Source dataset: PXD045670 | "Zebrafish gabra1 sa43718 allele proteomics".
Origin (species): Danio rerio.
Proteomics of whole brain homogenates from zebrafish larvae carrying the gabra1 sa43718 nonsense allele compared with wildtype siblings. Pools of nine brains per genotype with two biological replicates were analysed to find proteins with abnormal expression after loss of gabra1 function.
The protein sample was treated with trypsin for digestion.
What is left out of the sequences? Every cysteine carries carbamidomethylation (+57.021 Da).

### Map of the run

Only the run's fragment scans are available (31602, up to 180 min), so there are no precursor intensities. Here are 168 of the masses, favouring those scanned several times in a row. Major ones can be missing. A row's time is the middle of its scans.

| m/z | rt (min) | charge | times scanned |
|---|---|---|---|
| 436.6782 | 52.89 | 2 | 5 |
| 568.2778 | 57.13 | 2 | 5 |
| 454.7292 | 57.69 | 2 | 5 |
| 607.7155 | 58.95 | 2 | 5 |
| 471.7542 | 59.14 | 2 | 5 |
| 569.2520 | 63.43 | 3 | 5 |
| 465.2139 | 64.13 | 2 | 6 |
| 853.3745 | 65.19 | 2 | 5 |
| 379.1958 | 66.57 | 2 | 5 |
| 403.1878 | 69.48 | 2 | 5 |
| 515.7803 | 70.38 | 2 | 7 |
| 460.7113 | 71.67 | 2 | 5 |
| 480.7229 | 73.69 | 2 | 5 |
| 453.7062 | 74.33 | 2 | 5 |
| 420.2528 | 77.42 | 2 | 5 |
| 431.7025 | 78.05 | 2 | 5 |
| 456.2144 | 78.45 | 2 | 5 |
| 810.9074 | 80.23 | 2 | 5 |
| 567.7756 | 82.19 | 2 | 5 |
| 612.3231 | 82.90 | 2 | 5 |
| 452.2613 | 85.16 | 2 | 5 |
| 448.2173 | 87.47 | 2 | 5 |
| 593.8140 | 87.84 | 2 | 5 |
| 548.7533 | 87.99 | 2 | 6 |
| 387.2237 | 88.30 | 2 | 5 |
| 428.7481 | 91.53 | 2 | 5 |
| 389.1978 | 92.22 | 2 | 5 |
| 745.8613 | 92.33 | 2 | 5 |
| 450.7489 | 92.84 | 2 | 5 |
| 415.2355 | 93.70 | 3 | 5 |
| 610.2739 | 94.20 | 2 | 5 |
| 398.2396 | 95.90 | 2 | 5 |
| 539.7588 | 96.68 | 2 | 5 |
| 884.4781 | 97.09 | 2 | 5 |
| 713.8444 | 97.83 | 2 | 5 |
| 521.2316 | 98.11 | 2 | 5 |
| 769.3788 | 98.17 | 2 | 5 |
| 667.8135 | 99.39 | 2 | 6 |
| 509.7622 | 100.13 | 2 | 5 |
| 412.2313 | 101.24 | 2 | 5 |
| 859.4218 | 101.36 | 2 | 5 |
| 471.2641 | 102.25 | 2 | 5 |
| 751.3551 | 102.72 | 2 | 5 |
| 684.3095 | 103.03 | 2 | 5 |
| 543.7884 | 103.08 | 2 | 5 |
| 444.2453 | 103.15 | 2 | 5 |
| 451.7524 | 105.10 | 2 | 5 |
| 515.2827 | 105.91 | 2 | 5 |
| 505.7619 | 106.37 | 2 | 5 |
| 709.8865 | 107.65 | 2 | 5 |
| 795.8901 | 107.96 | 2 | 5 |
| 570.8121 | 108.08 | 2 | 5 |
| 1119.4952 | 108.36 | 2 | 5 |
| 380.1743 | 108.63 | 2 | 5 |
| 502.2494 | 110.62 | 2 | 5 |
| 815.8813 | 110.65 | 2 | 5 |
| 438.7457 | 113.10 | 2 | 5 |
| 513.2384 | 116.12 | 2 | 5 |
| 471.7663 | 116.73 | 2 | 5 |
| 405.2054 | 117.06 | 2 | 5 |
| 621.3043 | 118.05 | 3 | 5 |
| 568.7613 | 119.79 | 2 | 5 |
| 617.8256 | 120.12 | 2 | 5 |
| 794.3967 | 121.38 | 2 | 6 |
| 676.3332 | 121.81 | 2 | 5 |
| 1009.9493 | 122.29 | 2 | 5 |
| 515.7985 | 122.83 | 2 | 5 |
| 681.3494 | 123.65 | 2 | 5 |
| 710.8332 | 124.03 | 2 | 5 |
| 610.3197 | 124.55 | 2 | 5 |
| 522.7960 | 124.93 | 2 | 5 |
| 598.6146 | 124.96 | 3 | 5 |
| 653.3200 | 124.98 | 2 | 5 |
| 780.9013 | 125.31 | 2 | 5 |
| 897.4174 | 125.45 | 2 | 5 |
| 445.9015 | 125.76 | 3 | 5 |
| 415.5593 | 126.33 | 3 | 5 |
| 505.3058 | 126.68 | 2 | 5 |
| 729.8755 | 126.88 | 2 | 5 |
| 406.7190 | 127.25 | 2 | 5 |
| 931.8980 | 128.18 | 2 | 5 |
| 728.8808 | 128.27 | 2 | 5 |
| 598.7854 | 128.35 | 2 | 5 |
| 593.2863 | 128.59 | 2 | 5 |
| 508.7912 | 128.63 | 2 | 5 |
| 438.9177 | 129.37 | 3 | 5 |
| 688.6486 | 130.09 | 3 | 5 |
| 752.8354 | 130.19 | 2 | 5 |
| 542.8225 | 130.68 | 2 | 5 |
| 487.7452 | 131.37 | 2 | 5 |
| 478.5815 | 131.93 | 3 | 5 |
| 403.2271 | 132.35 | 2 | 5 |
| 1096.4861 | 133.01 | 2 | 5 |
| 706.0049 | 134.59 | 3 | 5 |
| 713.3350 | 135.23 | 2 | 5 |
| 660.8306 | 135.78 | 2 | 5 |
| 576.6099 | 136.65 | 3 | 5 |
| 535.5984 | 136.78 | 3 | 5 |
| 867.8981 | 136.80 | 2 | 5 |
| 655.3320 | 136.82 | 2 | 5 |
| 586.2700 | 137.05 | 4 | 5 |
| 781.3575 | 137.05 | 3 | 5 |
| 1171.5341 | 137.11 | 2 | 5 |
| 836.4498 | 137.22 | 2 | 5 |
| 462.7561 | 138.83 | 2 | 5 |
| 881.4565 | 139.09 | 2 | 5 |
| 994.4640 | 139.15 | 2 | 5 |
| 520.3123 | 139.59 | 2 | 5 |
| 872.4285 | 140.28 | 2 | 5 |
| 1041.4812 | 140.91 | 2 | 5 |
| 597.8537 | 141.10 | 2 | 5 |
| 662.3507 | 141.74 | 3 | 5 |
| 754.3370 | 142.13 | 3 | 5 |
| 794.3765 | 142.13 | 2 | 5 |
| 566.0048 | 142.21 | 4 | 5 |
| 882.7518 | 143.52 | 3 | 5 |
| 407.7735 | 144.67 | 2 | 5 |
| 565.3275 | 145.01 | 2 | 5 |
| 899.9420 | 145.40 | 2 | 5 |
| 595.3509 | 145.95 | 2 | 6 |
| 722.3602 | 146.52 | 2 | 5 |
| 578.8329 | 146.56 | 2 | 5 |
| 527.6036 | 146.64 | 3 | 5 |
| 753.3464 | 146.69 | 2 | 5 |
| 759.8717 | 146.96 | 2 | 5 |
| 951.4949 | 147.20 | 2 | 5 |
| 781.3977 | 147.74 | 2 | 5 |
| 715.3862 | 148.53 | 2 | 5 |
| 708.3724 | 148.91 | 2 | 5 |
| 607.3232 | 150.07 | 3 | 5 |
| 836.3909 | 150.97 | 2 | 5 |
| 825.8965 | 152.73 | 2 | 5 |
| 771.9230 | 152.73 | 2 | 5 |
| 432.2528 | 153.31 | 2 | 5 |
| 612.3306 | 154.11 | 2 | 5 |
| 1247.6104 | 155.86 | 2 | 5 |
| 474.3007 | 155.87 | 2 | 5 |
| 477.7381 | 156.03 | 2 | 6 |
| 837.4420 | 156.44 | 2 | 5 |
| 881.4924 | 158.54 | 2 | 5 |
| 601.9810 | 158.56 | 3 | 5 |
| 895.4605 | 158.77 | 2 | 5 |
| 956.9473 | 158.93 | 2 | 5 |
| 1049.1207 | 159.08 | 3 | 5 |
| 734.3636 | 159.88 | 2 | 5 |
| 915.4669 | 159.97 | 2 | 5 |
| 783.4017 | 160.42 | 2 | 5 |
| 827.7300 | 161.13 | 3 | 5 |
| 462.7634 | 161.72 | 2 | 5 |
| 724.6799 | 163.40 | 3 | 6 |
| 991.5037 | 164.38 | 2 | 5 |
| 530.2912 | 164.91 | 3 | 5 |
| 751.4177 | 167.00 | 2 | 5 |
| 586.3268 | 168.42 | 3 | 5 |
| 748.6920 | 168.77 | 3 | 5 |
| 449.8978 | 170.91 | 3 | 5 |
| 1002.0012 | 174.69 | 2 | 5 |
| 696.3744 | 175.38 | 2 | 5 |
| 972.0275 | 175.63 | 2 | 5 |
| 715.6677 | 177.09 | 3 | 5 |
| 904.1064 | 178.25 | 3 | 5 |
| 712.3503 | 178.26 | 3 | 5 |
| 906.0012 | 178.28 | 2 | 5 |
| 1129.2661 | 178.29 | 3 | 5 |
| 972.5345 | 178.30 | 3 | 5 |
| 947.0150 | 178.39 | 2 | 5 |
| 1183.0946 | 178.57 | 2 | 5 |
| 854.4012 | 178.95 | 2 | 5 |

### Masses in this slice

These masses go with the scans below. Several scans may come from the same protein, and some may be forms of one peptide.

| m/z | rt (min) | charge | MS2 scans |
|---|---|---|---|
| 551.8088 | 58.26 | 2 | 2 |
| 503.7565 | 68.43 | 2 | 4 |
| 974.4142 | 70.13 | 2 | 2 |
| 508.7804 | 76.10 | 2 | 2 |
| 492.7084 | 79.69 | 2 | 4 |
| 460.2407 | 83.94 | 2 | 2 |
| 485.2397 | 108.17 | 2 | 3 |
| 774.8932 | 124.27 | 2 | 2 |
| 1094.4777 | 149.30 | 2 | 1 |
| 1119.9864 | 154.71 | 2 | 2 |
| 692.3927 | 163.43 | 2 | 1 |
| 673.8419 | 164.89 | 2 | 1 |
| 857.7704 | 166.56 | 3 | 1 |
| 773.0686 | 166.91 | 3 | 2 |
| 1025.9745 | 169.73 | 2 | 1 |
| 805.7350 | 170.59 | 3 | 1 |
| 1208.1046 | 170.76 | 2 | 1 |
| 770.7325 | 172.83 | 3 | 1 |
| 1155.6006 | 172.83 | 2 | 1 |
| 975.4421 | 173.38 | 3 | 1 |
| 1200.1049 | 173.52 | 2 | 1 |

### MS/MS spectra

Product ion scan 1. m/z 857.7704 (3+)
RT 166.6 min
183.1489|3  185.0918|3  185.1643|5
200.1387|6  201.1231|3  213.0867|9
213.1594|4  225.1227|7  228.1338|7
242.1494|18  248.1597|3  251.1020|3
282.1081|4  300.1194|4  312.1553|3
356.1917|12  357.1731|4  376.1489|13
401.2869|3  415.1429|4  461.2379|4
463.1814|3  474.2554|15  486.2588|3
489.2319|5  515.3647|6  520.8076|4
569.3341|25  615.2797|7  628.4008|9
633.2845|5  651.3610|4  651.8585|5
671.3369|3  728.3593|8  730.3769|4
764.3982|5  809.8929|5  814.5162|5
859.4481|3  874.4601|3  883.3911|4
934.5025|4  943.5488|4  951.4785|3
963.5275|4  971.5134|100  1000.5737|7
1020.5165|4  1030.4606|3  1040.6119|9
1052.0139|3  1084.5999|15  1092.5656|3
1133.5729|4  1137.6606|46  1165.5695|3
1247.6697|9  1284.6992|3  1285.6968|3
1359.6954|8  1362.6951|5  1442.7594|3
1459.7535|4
Top hit: LQNLSDSIEEGTM[Oxidation]PPELADVIKR
Match confidence: near certain, 99%
Close rivals: none close
Ions assigned:
y3-NH3^2+ 200.1387
b2-NH3 225.1227
b2 242.1494
b3 356.1917
y4 515.3647
y9^2+ 520.8076
y10^2+ 569.3341
b6 671.3369
y7 814.5162
y8 943.5488
y9 1040.6119
y19^2+ 1052.0139
y21-CH4SO^2+ 1133.5729
y10 1137.6606
y21^2+ 1165.5695
y11 1284.6992
y11 M+1 1285.6968
y13 1442.7594

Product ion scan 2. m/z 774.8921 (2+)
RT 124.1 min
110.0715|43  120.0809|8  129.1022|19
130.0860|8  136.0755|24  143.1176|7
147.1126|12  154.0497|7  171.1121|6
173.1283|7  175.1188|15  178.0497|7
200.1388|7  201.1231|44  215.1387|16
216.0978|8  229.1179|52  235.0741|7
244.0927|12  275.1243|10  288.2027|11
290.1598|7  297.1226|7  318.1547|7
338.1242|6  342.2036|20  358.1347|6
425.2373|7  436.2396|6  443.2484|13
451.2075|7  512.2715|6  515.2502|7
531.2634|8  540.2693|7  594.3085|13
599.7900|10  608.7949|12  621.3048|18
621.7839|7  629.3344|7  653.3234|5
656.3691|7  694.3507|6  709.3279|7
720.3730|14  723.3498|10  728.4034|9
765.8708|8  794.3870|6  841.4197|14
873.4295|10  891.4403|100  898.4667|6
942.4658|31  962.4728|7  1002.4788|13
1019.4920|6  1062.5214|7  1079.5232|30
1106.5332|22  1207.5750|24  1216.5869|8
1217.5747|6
Top hit: DLLTSQPAEGTTSTK
Match confidence: near certain, 99%
Close rivals: none close
Ions assigned:
y1-H2O 129.1022
y1-NH3 130.0860
y1 147.1126
a2 201.1231
internal LT 215.1387
internal SQ 216.0978
b2 229.1179
b3 342.2036
b4-H2O 425.2373
y4 436.2396
b4 443.2484
b5-H2O 512.2715
y6 594.3085
y7 723.3498
y8 794.3870
y9-H2O 873.4295
y9 891.4403
y10-NH3 1002.4788
y10 1019.4920
y11 1106.5332
y12 1207.5750

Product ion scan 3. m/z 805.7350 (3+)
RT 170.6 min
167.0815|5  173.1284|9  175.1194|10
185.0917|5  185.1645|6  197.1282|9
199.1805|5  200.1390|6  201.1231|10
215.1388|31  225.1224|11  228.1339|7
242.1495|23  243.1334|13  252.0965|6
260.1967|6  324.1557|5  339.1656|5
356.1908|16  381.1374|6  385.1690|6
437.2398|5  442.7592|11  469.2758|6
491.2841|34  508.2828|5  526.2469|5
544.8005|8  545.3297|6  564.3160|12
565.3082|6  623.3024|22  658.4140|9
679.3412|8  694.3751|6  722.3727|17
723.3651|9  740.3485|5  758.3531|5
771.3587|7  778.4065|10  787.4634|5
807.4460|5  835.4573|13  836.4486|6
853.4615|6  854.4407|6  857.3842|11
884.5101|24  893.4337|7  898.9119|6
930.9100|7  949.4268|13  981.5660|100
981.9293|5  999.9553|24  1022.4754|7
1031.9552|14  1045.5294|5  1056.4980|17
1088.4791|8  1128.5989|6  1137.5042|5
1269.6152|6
Compared with scan 1, this peptide measures about 156.11 Da lighter. Shared peaks include scan 1's b2 and b3. Shifted by that mass, divided by the ion's charge: that scan's y7 to 658.4140 (y6 here), y9 to 884.5101 (y8 here), y9^2+ to 442.7592 (y8^2+ here), y10 to 981.5660 (y9 here), y10^2+ to 491.2841 (y9^2+ here).
Top hit: LQNLSDSIEEGTM[Oxidation]PPELADVIK
Match confidence: near certain, 99%
Close rivals: none close
Ions assigned:
internal LS-CO 173.1284
internal NL-CO 200.1390
internal LS 201.1231
internal IE-CO 215.1388
b2-NH3 225.1224
internal NL 228.1339
b2 242.1495
internal IE 243.1334
y2 260.1967
internal PPE 324.1557
b3-NH3 339.1656
b3 356.1908
internal PPEL 437.2398
y8^2+ 442.7592
b4 469.2758
y9^2+ 491.2841
internal PELAD 526.2469
y5 545.3297
internal PPELAD 623.3024
y6 658.4140
b7-H2O 740.3485
y7 787.4634
y8 884.5101
y9 981.5660
y10 1128.5989

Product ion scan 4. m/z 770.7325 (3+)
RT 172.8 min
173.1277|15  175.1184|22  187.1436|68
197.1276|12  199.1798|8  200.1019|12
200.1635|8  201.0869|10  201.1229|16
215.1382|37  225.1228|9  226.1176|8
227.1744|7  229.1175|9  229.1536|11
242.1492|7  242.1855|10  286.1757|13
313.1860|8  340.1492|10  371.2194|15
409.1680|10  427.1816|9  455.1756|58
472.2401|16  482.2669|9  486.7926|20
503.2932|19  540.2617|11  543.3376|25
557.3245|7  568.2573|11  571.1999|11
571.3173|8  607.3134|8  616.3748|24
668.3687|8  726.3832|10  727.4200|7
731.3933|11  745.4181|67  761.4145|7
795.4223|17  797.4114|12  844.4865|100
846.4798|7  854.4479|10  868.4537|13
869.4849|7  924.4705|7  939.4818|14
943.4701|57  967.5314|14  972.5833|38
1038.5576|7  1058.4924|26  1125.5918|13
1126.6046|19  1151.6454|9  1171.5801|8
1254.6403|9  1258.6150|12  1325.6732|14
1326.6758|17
Top hit: AQLQQVEAALSIDPDNEDLLK
Match confidence: near certain, 99%
Close rivals: none close
Ions assigned:
y3^2+ 187.1436
b2 200.1019
y2-H2O 242.1855
b3 313.1860
y8^2+ 472.2401
internal PDNED 571.1999
b6 668.3687
y6 731.3933
b7 797.4114
b8 868.4537
b9 939.4818
y8 943.4701
y9 1058.4924
y10 1171.5801
y11 1258.6150

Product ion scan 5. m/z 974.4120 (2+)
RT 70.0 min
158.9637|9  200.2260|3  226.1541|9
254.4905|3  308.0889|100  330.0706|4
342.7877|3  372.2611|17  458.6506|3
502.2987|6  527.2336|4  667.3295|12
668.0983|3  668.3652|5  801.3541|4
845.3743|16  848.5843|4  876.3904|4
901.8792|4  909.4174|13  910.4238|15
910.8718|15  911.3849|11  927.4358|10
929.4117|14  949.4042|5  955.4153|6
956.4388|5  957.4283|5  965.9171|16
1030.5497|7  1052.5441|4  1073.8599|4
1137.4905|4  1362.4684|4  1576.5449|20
Top hit: RAAEDDDDDEDDVDPKK
Match confidence: toss-up, 60%
Close rivals: none close
Ions assigned:
y3 372.2611
y8-H2O 927.4358
b12 1362.4684
b14 1576.5449

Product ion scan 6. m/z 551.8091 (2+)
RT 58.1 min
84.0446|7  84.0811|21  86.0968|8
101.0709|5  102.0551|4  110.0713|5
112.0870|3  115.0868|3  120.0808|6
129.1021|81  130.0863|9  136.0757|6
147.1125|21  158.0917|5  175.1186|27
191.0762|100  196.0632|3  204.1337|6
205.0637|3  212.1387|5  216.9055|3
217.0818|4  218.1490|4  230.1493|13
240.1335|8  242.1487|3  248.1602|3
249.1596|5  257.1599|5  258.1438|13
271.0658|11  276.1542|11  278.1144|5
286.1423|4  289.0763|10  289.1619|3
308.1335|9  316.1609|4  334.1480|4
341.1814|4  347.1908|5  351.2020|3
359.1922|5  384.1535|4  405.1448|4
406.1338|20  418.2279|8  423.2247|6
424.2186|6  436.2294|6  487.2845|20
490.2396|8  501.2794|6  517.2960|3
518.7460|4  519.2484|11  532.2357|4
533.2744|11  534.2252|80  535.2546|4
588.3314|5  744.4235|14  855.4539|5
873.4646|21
Top hit: TKEGVAVAAEK
Match confidence: near certain, 99%
Close rivals: none close
Ions assigned:
E-H2O immonium 84.0446
K-NH3 immonium 84.0811
E immonium 102.0551
y1-H2O 129.1021
y1-NH3 130.0863
y1 147.1125
b2-H2O 212.1387
b2 230.1493
internal AVA 242.1487
b5^2+ 258.1438
y2 276.1542
b3-H2O 341.1814
y3 347.1908
b3 359.1922
y4 418.2279
y10^2+ 501.2794
y5 517.2960
y6 588.3314
y8 744.4235
y9-H2O 855.4539
y9 873.4646

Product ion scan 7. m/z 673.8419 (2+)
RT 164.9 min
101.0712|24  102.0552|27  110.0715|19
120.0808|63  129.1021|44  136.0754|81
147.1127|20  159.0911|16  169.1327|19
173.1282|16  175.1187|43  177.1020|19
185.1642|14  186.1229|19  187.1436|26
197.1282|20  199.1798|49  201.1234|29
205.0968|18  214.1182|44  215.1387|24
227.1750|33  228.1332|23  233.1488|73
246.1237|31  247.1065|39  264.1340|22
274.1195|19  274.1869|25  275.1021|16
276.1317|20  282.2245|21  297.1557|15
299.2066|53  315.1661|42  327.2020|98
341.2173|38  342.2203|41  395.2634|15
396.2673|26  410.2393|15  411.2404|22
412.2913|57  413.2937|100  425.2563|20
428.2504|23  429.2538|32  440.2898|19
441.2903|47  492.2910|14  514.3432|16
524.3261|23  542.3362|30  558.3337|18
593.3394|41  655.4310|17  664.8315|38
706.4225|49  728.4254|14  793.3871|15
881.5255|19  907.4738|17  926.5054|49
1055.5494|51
Top hit: QYEGYLTAFVR
Match confidence: near certain, 99%
Close rivals: none close
Ions assigned:
a1 101.0712
E immonium 102.0552
F immonium 120.0808
Y immonium 136.0754
y1 175.1187
a2 264.1340
b2-H2O 274.1195
y2 274.1869
b2-NH3 275.1021
y4 492.2910
y5 593.3394
parent-H2O^2+ 664.8315
y6 706.4225
y8 926.5054
y9 1055.5494

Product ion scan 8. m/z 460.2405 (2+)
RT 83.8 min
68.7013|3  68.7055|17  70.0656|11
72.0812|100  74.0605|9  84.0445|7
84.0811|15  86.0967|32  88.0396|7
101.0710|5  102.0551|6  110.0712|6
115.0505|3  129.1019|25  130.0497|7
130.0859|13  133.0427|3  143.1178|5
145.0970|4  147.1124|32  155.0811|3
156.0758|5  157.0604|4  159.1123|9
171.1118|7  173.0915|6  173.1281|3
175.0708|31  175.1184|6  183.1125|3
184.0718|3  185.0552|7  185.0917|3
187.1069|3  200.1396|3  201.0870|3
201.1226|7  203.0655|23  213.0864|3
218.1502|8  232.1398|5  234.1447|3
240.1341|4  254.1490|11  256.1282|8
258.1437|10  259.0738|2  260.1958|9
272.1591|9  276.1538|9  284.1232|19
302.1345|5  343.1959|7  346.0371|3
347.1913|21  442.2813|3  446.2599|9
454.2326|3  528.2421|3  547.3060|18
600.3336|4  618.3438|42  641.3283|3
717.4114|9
Top hit: DSVATVAEK
Match confidence: near certain, 99%
Close rivals: none close
Ions assigned:
V immonium 72.0812
T immonium 74.0605
E-H2O immonium 84.0445
K-NH3 immonium 84.0811
a1 88.0396
E immonium 102.0551
y1-H2O 129.1019
y1-NH3 130.0859
internal VA-CO 143.1178
internal AT-CO 145.0970
y1 147.1124
internal AT-H2O 155.0811
internal SV-CO 159.1123
internal VA 171.1118
internal AT 173.0915
internal TV-CO 173.1281
a2 175.0708
internal TV-H2O 183.1125
b2-H2O 185.0552
internal SV 187.1069
internal AE 201.0870
internal TV 201.1226
b2 203.0655
internal VAT-H2O 254.1490
y2-H2O 258.1437
internal VAT 272.1591
y2 276.1538
b3-H2O 284.1232
b3 302.1345
internal ATVA 343.1959
y3 347.1913
y4 446.2599
y5 547.3060
y6-H2O 600.3336
y6 618.3438
y7 717.4114

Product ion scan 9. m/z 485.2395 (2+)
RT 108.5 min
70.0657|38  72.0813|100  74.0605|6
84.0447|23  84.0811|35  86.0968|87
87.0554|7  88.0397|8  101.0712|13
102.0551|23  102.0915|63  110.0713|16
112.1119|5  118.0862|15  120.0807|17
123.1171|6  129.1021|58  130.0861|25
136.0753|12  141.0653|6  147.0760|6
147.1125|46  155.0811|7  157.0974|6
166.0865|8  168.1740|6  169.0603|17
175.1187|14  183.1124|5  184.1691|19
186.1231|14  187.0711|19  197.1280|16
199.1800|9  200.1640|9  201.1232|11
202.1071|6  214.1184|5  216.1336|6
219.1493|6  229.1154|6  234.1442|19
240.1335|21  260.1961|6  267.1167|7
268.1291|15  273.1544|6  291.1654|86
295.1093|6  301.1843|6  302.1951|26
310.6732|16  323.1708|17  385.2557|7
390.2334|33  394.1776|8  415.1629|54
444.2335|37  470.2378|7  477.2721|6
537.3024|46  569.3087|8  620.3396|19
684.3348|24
Top hit: EGVM[Oxidation]FVGSK
Match confidence: near certain, 99%
Close rivals: none close
Ions assigned:
V immonium 72.0813
E-H2O immonium 84.0447
K-NH3 immonium 84.0811
a1 102.0551
F immonium 120.0807
y1-H2O 129.1021
y1-NH3 130.0861
y1 147.1125
internal GV 157.0974
b2-H2O 169.0603
b2 187.0711
y2-H2O 216.1336
y2 234.1442
internal M[Oxidation]F-CO 267.1167
b3-H2O 268.1291
y3-H2O 273.1544
y3 291.1654
internal M[Oxidation]F 295.1093
y4 390.2334
internal VM[Oxidation]F 394.1776
b4-H2O 415.1629
y5 537.3024
y6-CH4SO 620.3396
y6 684.3348

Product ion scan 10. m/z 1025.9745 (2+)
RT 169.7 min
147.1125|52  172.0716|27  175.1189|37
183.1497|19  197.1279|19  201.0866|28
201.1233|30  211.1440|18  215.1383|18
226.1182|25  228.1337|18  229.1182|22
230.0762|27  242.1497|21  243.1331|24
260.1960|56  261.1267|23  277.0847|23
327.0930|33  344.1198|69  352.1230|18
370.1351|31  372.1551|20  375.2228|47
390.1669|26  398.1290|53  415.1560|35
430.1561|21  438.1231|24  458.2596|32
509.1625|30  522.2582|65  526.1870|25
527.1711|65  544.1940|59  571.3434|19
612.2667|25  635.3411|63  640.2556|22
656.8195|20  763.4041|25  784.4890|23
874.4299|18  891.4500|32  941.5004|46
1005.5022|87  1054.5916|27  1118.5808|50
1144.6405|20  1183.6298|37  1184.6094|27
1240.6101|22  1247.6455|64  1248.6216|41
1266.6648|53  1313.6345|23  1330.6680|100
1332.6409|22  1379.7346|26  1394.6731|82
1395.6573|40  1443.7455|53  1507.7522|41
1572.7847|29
Top hit: NGGDAEIM[Oxidation]ELNQQLM[Oxidation]DLK
Match confidence: near certain, 99%
Close rivals: none close
Ions assigned:
y1 147.1125
b2 172.0716
internal AE 201.0866
internal DL-CO 201.1233
internal EI-CO 215.1383
internal LN 228.1337
internal DL 229.1182
internal GGD 230.0762
internal QL 242.1497
internal EI 243.1331
y2 260.1960
internal IM[Oxidation] 261.1267
internal M[Oxidation]E 277.0847
b4-NH3 327.0930
b4 344.1198
internal EIM[Oxidation]-H2O 372.1551
y3 375.2228
internal EIM[Oxidation] 390.1669
b5-NH3 398.1290
b5 415.1560
y4-CH4SO 458.2596
y4 522.2582
b6-H2O 526.1870
b6-NH3 527.1711
b6 544.1940
y5-CH4SO 571.3434
y5 635.3411
b7-NH3 640.2556
y6 763.4041
y7-NH3 874.4299
y7 891.4500
y8-CH4SO 941.5004
y8 1005.5022
y9-CH4SO 1054.5916
y9 1118.5808
y10-CH4SO 1183.6298
y11-CH4SO 1330.6680
y11 1394.6731
y12-CH4SO 1443.7455
y12 1507.7522
y13-CH4SO 1572.7847

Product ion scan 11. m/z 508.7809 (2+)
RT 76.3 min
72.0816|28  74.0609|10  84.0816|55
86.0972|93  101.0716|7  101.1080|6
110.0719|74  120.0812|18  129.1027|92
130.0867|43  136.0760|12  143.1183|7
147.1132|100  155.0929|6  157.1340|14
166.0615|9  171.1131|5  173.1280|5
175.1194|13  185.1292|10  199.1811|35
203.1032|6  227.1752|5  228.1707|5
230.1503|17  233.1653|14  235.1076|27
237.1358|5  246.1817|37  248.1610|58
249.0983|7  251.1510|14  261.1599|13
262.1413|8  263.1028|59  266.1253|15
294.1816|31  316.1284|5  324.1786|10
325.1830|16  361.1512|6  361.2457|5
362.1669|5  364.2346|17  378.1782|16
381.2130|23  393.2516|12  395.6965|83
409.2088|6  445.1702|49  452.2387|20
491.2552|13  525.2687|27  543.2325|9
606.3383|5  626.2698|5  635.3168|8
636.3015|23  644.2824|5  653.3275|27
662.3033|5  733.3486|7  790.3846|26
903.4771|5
Top hit: ILHQGGYTK
Match confidence: near certain, 99%
Close rivals: none close
Ions assigned:
T immonium 74.0609
K-NH3 immonium 84.0816
L/I immonium 86.0972
Q immonium 101.0716
K immonium 101.1080
H immonium 110.0719
y1-H2O 129.1027
y1-NH3 130.0867
Y immonium 136.0760
y1 147.1132
a2 199.1811
b2 227.1752
y2-H2O 230.1503
y2 248.1610
internal LH 251.1510
internal HQ 266.1253
b3 364.2346
y7^2+ 395.6965
y8^2+ 452.2387
y5 525.2687
b6 606.3383
y6-H2O 635.3168
y6-NH3 636.3015
y6 653.3275
y7 790.3846
y8 903.4771

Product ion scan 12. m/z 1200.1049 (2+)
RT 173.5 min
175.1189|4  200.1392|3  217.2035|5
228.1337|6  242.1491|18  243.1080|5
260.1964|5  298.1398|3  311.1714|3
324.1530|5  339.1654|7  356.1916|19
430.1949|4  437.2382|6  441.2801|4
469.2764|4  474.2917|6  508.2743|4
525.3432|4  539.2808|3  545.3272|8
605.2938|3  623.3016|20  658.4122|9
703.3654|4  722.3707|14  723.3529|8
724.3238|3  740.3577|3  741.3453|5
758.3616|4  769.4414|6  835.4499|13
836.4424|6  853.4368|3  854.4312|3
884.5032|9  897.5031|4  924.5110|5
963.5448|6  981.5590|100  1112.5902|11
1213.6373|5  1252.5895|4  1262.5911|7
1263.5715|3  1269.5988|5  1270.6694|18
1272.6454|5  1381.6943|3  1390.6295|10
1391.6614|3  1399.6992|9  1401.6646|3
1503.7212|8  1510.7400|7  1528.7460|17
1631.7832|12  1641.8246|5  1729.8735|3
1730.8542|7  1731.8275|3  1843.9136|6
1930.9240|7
Compared with scan 3, this peptide measures about 15.99 Da lighter. The peaks in common include that scan's b2, b3, b4, y2, y5, y6, y8 and y9. Shifted by that mass: that scan's y10 to 1112.5902.
Top hit: LQNLSDSIEEGTMPPELADVIK
Match confidence: near certain, 99%
Close rivals: none close
Ions assigned:
internal NL-CO 200.1392
internal NL 228.1337
b2 242.1491
internal QN 243.1080
y2 260.1964
internal PPE 324.1530
b3-NH3 339.1654
b3 356.1916
internal NLSD 430.1949
internal PPEL 437.2382
a4 441.2801
b4 469.2764
y4 474.2917
internal PPELA 508.2743
b5-NH3 539.2808
y5 545.3272
internal PPELAD 623.3016
y6 658.4122
b7-H2O 740.3577
b7-NH3 741.3453
b7 758.3616
y7-H2O 769.4414
b8-H2O 853.4368
b8-NH3 854.4312
y8 884.5032
y9-H2O 963.5448
y9 981.5590
y10 1112.5902
y11 1213.6373
b12-H2O 1269.5988
y12 1270.6694
y13-H2O 1381.6943
y13 1399.6992
y14-H2O 1510.7400
y14 1528.7460
y15 1641.8246
y17 1843.9136
y18 1930.9240

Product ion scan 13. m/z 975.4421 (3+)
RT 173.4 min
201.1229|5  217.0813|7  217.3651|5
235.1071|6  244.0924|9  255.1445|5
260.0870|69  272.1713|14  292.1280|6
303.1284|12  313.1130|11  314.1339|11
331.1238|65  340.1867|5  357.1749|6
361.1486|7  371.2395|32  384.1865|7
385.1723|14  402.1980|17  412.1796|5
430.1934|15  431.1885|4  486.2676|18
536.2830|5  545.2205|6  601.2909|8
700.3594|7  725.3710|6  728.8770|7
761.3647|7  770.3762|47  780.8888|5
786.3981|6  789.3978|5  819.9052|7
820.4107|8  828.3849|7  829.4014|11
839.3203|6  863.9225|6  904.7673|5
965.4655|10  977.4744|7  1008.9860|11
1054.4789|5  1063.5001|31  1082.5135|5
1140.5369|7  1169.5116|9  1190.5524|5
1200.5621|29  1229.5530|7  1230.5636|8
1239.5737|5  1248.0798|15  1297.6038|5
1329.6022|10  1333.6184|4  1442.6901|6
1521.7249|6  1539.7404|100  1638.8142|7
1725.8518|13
Top hit: SGDAVDTDFSGFSVPLEHSFEVDDVPR
Match confidence: near certain, 99%
Close rivals: none close
Ions assigned:
internal DT 217.0813
internal FS 235.1071
internal GDA 244.0924
y2-NH3 255.1445
b3 260.0870
y2 272.1713
internal FSG 292.1280
a4 303.1284
b4-H2O 313.1130
b4 331.1238
internal PLE 340.1867
y3 371.2395
a5 402.1980
b5-H2O 412.1796
b5 430.1934
y4 486.2676
b6 545.2205
y5 601.2909
y6 700.3594
y13-H2O^2+ 761.3647
y13^2+ 770.3762
y14^2+ 819.9052
y14^2+ M+1 820.4107
y7 829.4014
y17^2+ 965.4655
y18^2+ 1008.9860
y9 1063.5001
y19^2+ 1082.5135
y21^2+ 1190.5524
y10 1200.5621
y22-NH3^2+ 1239.5737
y22^2+ 1248.0798
y23^2+ 1297.6038
y11 1329.6022
y12 1442.6901
y13-H2O 1521.7249
y13 1539.7404
y14 1638.8142
y15 1725.8518

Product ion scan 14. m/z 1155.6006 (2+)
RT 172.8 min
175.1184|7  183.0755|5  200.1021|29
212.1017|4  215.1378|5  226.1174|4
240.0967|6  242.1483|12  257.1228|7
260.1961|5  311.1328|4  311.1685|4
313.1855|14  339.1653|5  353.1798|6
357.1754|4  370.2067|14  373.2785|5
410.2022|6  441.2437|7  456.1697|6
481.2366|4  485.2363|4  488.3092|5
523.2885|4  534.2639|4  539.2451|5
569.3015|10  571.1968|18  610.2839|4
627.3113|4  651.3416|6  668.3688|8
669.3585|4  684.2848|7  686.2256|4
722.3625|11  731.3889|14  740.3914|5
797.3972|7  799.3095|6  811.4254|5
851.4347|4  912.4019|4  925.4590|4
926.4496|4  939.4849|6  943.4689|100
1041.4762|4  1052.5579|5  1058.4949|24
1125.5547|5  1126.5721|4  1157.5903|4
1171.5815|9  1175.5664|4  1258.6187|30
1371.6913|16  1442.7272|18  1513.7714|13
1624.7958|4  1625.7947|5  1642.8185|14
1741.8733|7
The same neutral mass as scan 4, in a different charge state and at about the same time. Shared peaks include scan 4's b3, b6, b9, y6, y8, y9, y10 and y11.
Top hit: AQLQQVEAALSIDPDNEDLLK
Match confidence: near certain, 99%
Close rivals: none close
Ions assigned:
b2-NH3 183.0755
b2 200.1021
internal QL 242.1483
internal QQ 257.1228
y2 260.1961
b3 313.1855
internal QVE-H2O 339.1653
internal QVE 357.1754
internal QLQ 370.2067
y3 373.2785
b4 441.2437
internal PDNE 456.1697
internal QQVE 485.2363
y4 488.3092
b5 569.3015
internal PDNED 571.1968
b6-NH3 651.3416
b6 668.3688
internal PDNEDL 684.2848
y6 731.3889
y8-H2O 925.4590
y8-NH3 926.4496
b9 939.4849
y8 943.4689
y9-NH3 1041.4762
b10 1052.5579
y9 1058.4949
y10 1171.5815
y11 1258.6187
y12 1371.6913
y13 1442.7272
y14 1513.7714
y15-H2O 1624.7958
y15-NH3 1625.7947
y15 1642.8185
y16 1741.8733

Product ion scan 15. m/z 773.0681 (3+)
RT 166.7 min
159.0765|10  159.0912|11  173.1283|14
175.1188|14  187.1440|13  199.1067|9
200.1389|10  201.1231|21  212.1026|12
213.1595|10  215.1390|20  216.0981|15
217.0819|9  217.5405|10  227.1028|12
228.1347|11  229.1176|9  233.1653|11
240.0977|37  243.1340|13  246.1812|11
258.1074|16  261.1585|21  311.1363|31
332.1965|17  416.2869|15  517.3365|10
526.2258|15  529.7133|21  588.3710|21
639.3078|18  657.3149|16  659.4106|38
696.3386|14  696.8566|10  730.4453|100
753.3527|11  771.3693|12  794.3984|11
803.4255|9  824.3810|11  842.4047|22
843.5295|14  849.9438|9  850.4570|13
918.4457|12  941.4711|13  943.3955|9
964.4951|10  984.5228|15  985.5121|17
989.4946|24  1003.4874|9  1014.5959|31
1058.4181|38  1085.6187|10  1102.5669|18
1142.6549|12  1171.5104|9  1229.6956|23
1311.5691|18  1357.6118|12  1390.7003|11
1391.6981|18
Top hit: EQASQLGGAVM[Oxidation]SGAGNIAAATGLVK
Match confidence: near certain, 99%
Close rivals: none close
Ions assigned:
internal AS 159.0765
internal NI-CO 200.1389
internal LV 213.1595
internal SQ 216.0981
internal NI 228.1347
b2-H2O 240.0977
y2 246.1812
b2 258.1074
b3-H2O 311.1363
y4 416.2869
y5 517.3365
b5-H2O 526.2258
y6 588.3710
b6-H2O 639.3078
b6 657.3149
y7 659.4106
b7-H2O 696.3386
y8 730.4453
b8-H2O 753.3527
b8 771.3693
b9-H2O 824.3810
b9 842.4047
y9 843.5295
b10 941.4711
y11 1014.5959
y12 1085.6187
y13 1142.6549
y14 1229.6956

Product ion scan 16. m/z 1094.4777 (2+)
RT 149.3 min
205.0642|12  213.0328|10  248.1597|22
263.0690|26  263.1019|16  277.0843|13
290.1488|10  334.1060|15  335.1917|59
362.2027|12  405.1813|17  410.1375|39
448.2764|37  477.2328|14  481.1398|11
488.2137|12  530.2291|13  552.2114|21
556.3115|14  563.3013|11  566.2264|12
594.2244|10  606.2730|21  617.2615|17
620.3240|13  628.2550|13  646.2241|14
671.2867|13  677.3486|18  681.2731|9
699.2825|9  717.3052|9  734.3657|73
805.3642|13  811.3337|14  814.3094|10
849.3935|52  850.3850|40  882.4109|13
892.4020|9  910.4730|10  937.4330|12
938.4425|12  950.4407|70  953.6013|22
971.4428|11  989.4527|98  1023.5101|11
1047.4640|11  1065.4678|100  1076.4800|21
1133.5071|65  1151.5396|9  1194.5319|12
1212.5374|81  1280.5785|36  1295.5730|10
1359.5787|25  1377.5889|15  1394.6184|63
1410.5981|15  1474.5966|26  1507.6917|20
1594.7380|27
Top hit: GM[Oxidation]EM[Oxidation]LSINFGSPSAQEDSQK
Match confidence: near certain, 99%
Close rivals: none close
Ions assigned:
b2 205.0642
b3 334.1060
y3 362.2027
y4 477.2328
b4 481.1398
y10-NH3^2+ 530.2291
b5 594.2244
y5 606.2730
b6-CH4SO 617.2615
internal PSAQED 628.2550
y6-NH3 717.3052
y7 805.3642
y8 892.4020
y9-H2O 971.4428
y9 989.4527
y10 1076.4800
y11 1133.5071
y12 1280.5785
y13-NH3 1377.5889
y13 1394.6184
y14 1507.6917
y15 1594.7380

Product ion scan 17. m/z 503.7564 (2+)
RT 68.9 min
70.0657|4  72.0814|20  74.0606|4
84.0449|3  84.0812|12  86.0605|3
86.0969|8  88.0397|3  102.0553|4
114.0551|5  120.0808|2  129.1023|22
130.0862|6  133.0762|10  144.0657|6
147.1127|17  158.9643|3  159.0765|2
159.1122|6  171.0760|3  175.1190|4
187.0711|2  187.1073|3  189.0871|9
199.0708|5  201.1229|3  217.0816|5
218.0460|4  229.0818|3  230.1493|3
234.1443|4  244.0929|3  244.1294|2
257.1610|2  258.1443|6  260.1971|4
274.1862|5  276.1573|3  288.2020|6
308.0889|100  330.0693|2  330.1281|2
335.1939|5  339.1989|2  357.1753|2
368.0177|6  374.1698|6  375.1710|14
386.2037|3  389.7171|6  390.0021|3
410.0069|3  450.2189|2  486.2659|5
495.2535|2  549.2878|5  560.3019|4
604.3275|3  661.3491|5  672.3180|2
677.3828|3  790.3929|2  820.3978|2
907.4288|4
Top hit: [Acetyl]-ADTKVDTSK
Match confidence: near certain, 99%
Close rivals: none close
Ions assigned:
V immonium 72.0814
T immonium 74.0606
K-NH3 immonium 84.0812
a1 86.0605
D immonium 88.0397
b1 114.0551
y1-H2O 129.1023
y1-NH3 130.0862
y1 147.1127
b2 229.0818
y2 234.1443
b3 330.1281
y3 335.1939
y6^2+ 339.1989
y7^2+ 389.7171
y4 450.2189
y5 549.2878
b6 672.3180
y6 677.3828

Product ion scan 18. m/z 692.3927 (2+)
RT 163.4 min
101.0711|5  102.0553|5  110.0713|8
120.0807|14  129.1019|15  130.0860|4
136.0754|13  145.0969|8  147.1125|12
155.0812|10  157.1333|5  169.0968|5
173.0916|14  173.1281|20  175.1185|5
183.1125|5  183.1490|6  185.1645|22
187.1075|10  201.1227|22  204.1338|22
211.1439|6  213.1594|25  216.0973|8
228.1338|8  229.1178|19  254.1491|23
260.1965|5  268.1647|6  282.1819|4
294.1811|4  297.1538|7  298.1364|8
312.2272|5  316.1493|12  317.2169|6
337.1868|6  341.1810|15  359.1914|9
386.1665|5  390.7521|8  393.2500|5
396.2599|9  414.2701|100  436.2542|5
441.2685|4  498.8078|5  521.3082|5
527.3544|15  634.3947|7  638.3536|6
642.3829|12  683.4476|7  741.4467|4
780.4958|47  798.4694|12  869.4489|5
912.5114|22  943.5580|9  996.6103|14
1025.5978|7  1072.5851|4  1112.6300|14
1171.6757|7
Top hit: ATVSLNGVDIPLGK
Match confidence: very likely, 90%
Close rivals: none close
Ions assigned:
y1-H2O 129.1019
y1-NH3 130.0860
a2 145.0969
y1 147.1125
b2-H2O 155.0812
b2 173.0916
internal TV-CO 173.1281
internal TV-H2O 183.1125
internal IP-CO 183.1490
y2-NH3 187.1075
internal TV 201.1227
y2 204.1338
internal IP 211.1439
internal LN 228.1338
internal DI 229.1178
b3-H2O 254.1491
internal PLG 268.1647
y3 317.2169
b4-H2O 341.1810
b4 359.1914
internal NGVD 386.1665
y4-H2O 396.2599
y4 414.2701
y5 527.3544
y6 642.3829
y7 741.4467
y8 798.4694
y9 912.5114
y10 1025.5978
y11 1112.6300

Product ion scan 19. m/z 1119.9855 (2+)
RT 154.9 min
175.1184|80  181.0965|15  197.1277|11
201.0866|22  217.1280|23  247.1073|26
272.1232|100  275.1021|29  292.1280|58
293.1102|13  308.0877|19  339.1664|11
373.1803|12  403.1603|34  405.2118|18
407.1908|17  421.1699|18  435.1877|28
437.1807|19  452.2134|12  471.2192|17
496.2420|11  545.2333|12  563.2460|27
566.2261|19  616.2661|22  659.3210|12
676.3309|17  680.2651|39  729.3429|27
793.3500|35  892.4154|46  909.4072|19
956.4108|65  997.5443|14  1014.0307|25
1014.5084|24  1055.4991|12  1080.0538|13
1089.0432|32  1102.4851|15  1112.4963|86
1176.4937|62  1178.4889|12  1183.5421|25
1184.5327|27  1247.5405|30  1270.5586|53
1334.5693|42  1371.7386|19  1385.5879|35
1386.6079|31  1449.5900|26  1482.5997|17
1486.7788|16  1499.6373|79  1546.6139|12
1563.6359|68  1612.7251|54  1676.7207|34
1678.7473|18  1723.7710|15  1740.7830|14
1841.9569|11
Top hit: AAEYQLNDSAGYYLNEM[Oxidation]DR
Match confidence: near certain, 99%
Close rivals: none close
Ions assigned:
y1 175.1184
b3 272.1232
internal AGY 292.1280
y3-CH4SO 373.1803
internal EYQ-H2O 403.1603
internal YQL 405.2118
a4 407.1908
internal EYQ 421.1699
b4 435.1877
y3 437.1807
internal QLND 471.2192
b5-H2O 545.2333
b5 563.2460
y4 566.2261
y5-CH4SO 616.2661
b6 676.3309
y5 680.2651
y6 793.3500
y7-CH4SO 892.4154
y7 956.4108
b11-H2O 1102.4851
y9-CH4SO 1112.4963
y9 1176.4937
y10-CH4SO 1183.5421
y10 1247.5405
y11 1334.5693
y12-CH4SO 1385.5879
y12 1449.5900
y13-CH4SO 1499.6373
y13-NH3 1546.6139
y13 1563.6359
y14-CH4SO 1612.7251
y14 1676.7207
y15-CH4SO 1740.7830

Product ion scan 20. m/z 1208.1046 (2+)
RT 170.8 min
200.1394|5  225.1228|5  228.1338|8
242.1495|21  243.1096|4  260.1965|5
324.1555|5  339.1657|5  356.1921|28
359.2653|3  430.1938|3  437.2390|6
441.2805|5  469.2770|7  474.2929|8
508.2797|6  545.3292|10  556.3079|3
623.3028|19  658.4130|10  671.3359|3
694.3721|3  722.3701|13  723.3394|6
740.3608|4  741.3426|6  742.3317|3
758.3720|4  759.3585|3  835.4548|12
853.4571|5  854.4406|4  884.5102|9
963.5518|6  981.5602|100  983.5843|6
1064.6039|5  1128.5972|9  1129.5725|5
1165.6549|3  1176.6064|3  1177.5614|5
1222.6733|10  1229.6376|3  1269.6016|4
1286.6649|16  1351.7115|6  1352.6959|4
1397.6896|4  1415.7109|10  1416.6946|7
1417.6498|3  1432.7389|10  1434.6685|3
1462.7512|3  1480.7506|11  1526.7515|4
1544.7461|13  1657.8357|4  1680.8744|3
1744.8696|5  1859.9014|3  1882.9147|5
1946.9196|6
The same neutral mass as scan 3, at another charge and at about the same time. The peaks in common include that scan's b3, b4, y2, y5, y6, y8, y9 and y10.
Top hit: LQNLSDSIEEGTM[Oxidation]PPELADVIK
Match confidence: near certain, 99%
Close rivals: none close
Ions assigned:
internal NL-CO 200.1394
b2-NH3 225.1228
internal NL 228.1338
b2 242.1495
internal QN 243.1096
y2 260.1965
internal PPE 324.1555
b3-NH3 339.1657
b3 356.1921
y3 359.2653
internal NLSD 430.1938
internal PPEL 437.2390
a4 441.2805
b4 469.2770
y4 474.2929
internal PPELA 508.2797
y5 545.3292
b5 556.3079
internal PPELAD 623.3028
y6 658.4130
b6 671.3359
b7-H2O 740.3608
b7-NH3 741.3426
b7 758.3720
y8 884.5102
y9-H2O 963.5518
y9 981.5602
y10-CH4SO 1064.6039
y10 1128.5972
y12-CH4SO 1222.6733
y11 1229.6376
b12-H2O 1269.6016
y12 1286.6649
y13-CH4SO 1351.7115
y13-H2O 1397.6896
y13 1415.7109
y14-CH4SO 1480.7506
y14-H2O 1526.7515
y14 1544.7461
y15 1657.8357
y16-CH4SO 1680.8744
y16 1744.8696
y17 1859.9014
y18 1946.9196

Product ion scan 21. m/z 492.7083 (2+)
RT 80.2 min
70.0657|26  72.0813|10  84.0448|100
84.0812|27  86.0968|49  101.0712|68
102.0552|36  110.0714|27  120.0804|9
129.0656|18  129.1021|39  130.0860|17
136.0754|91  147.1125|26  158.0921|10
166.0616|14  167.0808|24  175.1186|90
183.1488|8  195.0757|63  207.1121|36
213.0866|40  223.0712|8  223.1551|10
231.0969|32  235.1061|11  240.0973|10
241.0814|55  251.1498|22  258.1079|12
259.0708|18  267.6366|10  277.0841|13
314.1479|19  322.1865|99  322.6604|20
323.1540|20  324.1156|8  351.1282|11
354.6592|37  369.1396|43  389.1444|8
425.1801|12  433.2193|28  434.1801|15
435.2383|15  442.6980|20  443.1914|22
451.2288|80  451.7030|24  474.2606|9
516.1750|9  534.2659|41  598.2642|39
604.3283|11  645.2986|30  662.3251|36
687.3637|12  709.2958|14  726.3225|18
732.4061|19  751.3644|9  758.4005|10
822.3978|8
Top hit: EEQM[Oxidation]EFR
Match confidence: near certain, 99%
Close rivals: none close
Ions assigned:
E-H2O immonium 84.0448
Q immonium 101.0712
a1 102.0552
F immonium 120.0804
y1-NH3 158.0921
y1 175.1186
a2 231.0969
b2-H2O 241.0814
y2 322.1865
y5-H2O^2+ 354.6592
b3-H2O 369.1396
y3-H2O 433.2193
y3 451.2288
b4-H2O 516.1750
y4-CH4SO 534.2659
y4 598.2642
y5-CH4SO 662.3251
y5-NH3 709.2958
y5 726.3225

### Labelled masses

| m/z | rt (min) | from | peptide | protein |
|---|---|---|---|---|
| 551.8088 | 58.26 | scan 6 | TKEGVAVAAEK | sncb |
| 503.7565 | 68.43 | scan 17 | [Acetyl]-ADTKVDTSK | ptmaa |
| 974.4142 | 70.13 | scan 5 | RAAEDDDDDEDDVDPKK (uncertain) | ptmaa, if the peptide is right |
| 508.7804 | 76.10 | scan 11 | ILHQGGYTK | gnat2 |
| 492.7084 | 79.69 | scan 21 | EEQM[Oxidation]EFR | gnat2 |
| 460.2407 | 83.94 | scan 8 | DSVATVAEK | sncb |
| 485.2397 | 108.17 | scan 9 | EGVM[Oxidation]FVGSK | sncb |
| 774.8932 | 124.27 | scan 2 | DLLTSQPAEGTTSTK | smndc1 |
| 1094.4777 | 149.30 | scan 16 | GM[Oxidation]EM[Oxidation]LSINFGSPSAQEDSQK | gnat2 |
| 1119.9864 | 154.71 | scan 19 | AAEYQLNDSAGYYLNEM[Oxidation]DR | gnat2 |
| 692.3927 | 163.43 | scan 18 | ATVSLNGVDIPLGK | parp1 |
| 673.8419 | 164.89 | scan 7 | QYEGYLTAFVR | emc10 |
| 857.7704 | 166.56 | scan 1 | LQNLSDSIEEGTM[Oxidation]PPELADVIKR | gnat2 |
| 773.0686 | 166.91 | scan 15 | EQASQLGGAVM[Oxidation]SGAGNIAAATGLVK | sncb |
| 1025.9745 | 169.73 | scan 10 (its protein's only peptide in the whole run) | NGGDAEIM[Oxidation]ELNQQLM[Oxidation]DLK | mapre3b (rests on one peptide) |
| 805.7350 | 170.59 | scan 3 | LQNLSDSIEEGTM[Oxidation]PPELADVIK | gnat2 |
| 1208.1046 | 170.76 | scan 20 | LQNLSDSIEEGTM[Oxidation]PPELADVIK | gnat2 |
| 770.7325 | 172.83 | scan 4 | AQLQQVEAALSIDPDNEDLLK | smndc1 |
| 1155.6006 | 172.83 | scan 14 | AQLQQVEAALSIDPDNEDLLK | smndc1 |
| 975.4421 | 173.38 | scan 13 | SGDAVDTDFSGFSVPLEHSFEVDDVPR | emc10 |
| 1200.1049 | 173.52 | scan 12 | LQNLSDSIEEGTMPPELADVIK | gnat2 |

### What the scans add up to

- Scans 1, 3, 11, 12, 16, 19, 20 and 21: 6 peptides of Guanine nucleotide-binding protein G(T) subunit alpha-2 isoform X1 (gnat2, A0AC58G638). These scans cover residues 55-70, 87-129 and 143-161 of its 354 residues.
- Scans 2, 4 and 14: 2 peptides of Survival of motor neuron-related-splicing factor 30 (smndc1, Q7ZV80). These scans cover residues 14-34 and 48-62 of its 237 residues.
- Scans 6, 8, 9 and 15: 4 peptides of Beta-synuclein (sncb, Q7SX92). These scans cover residues 22-32, 35-43, 46-54 and 57-81 of its 127 residues.
- Scans 7 and 13: 2 peptides of ER membrane protein complex subunit 10 (emc10, A7E2M3). These scans cover residues 33-59 and 119-129 of its 257 residues.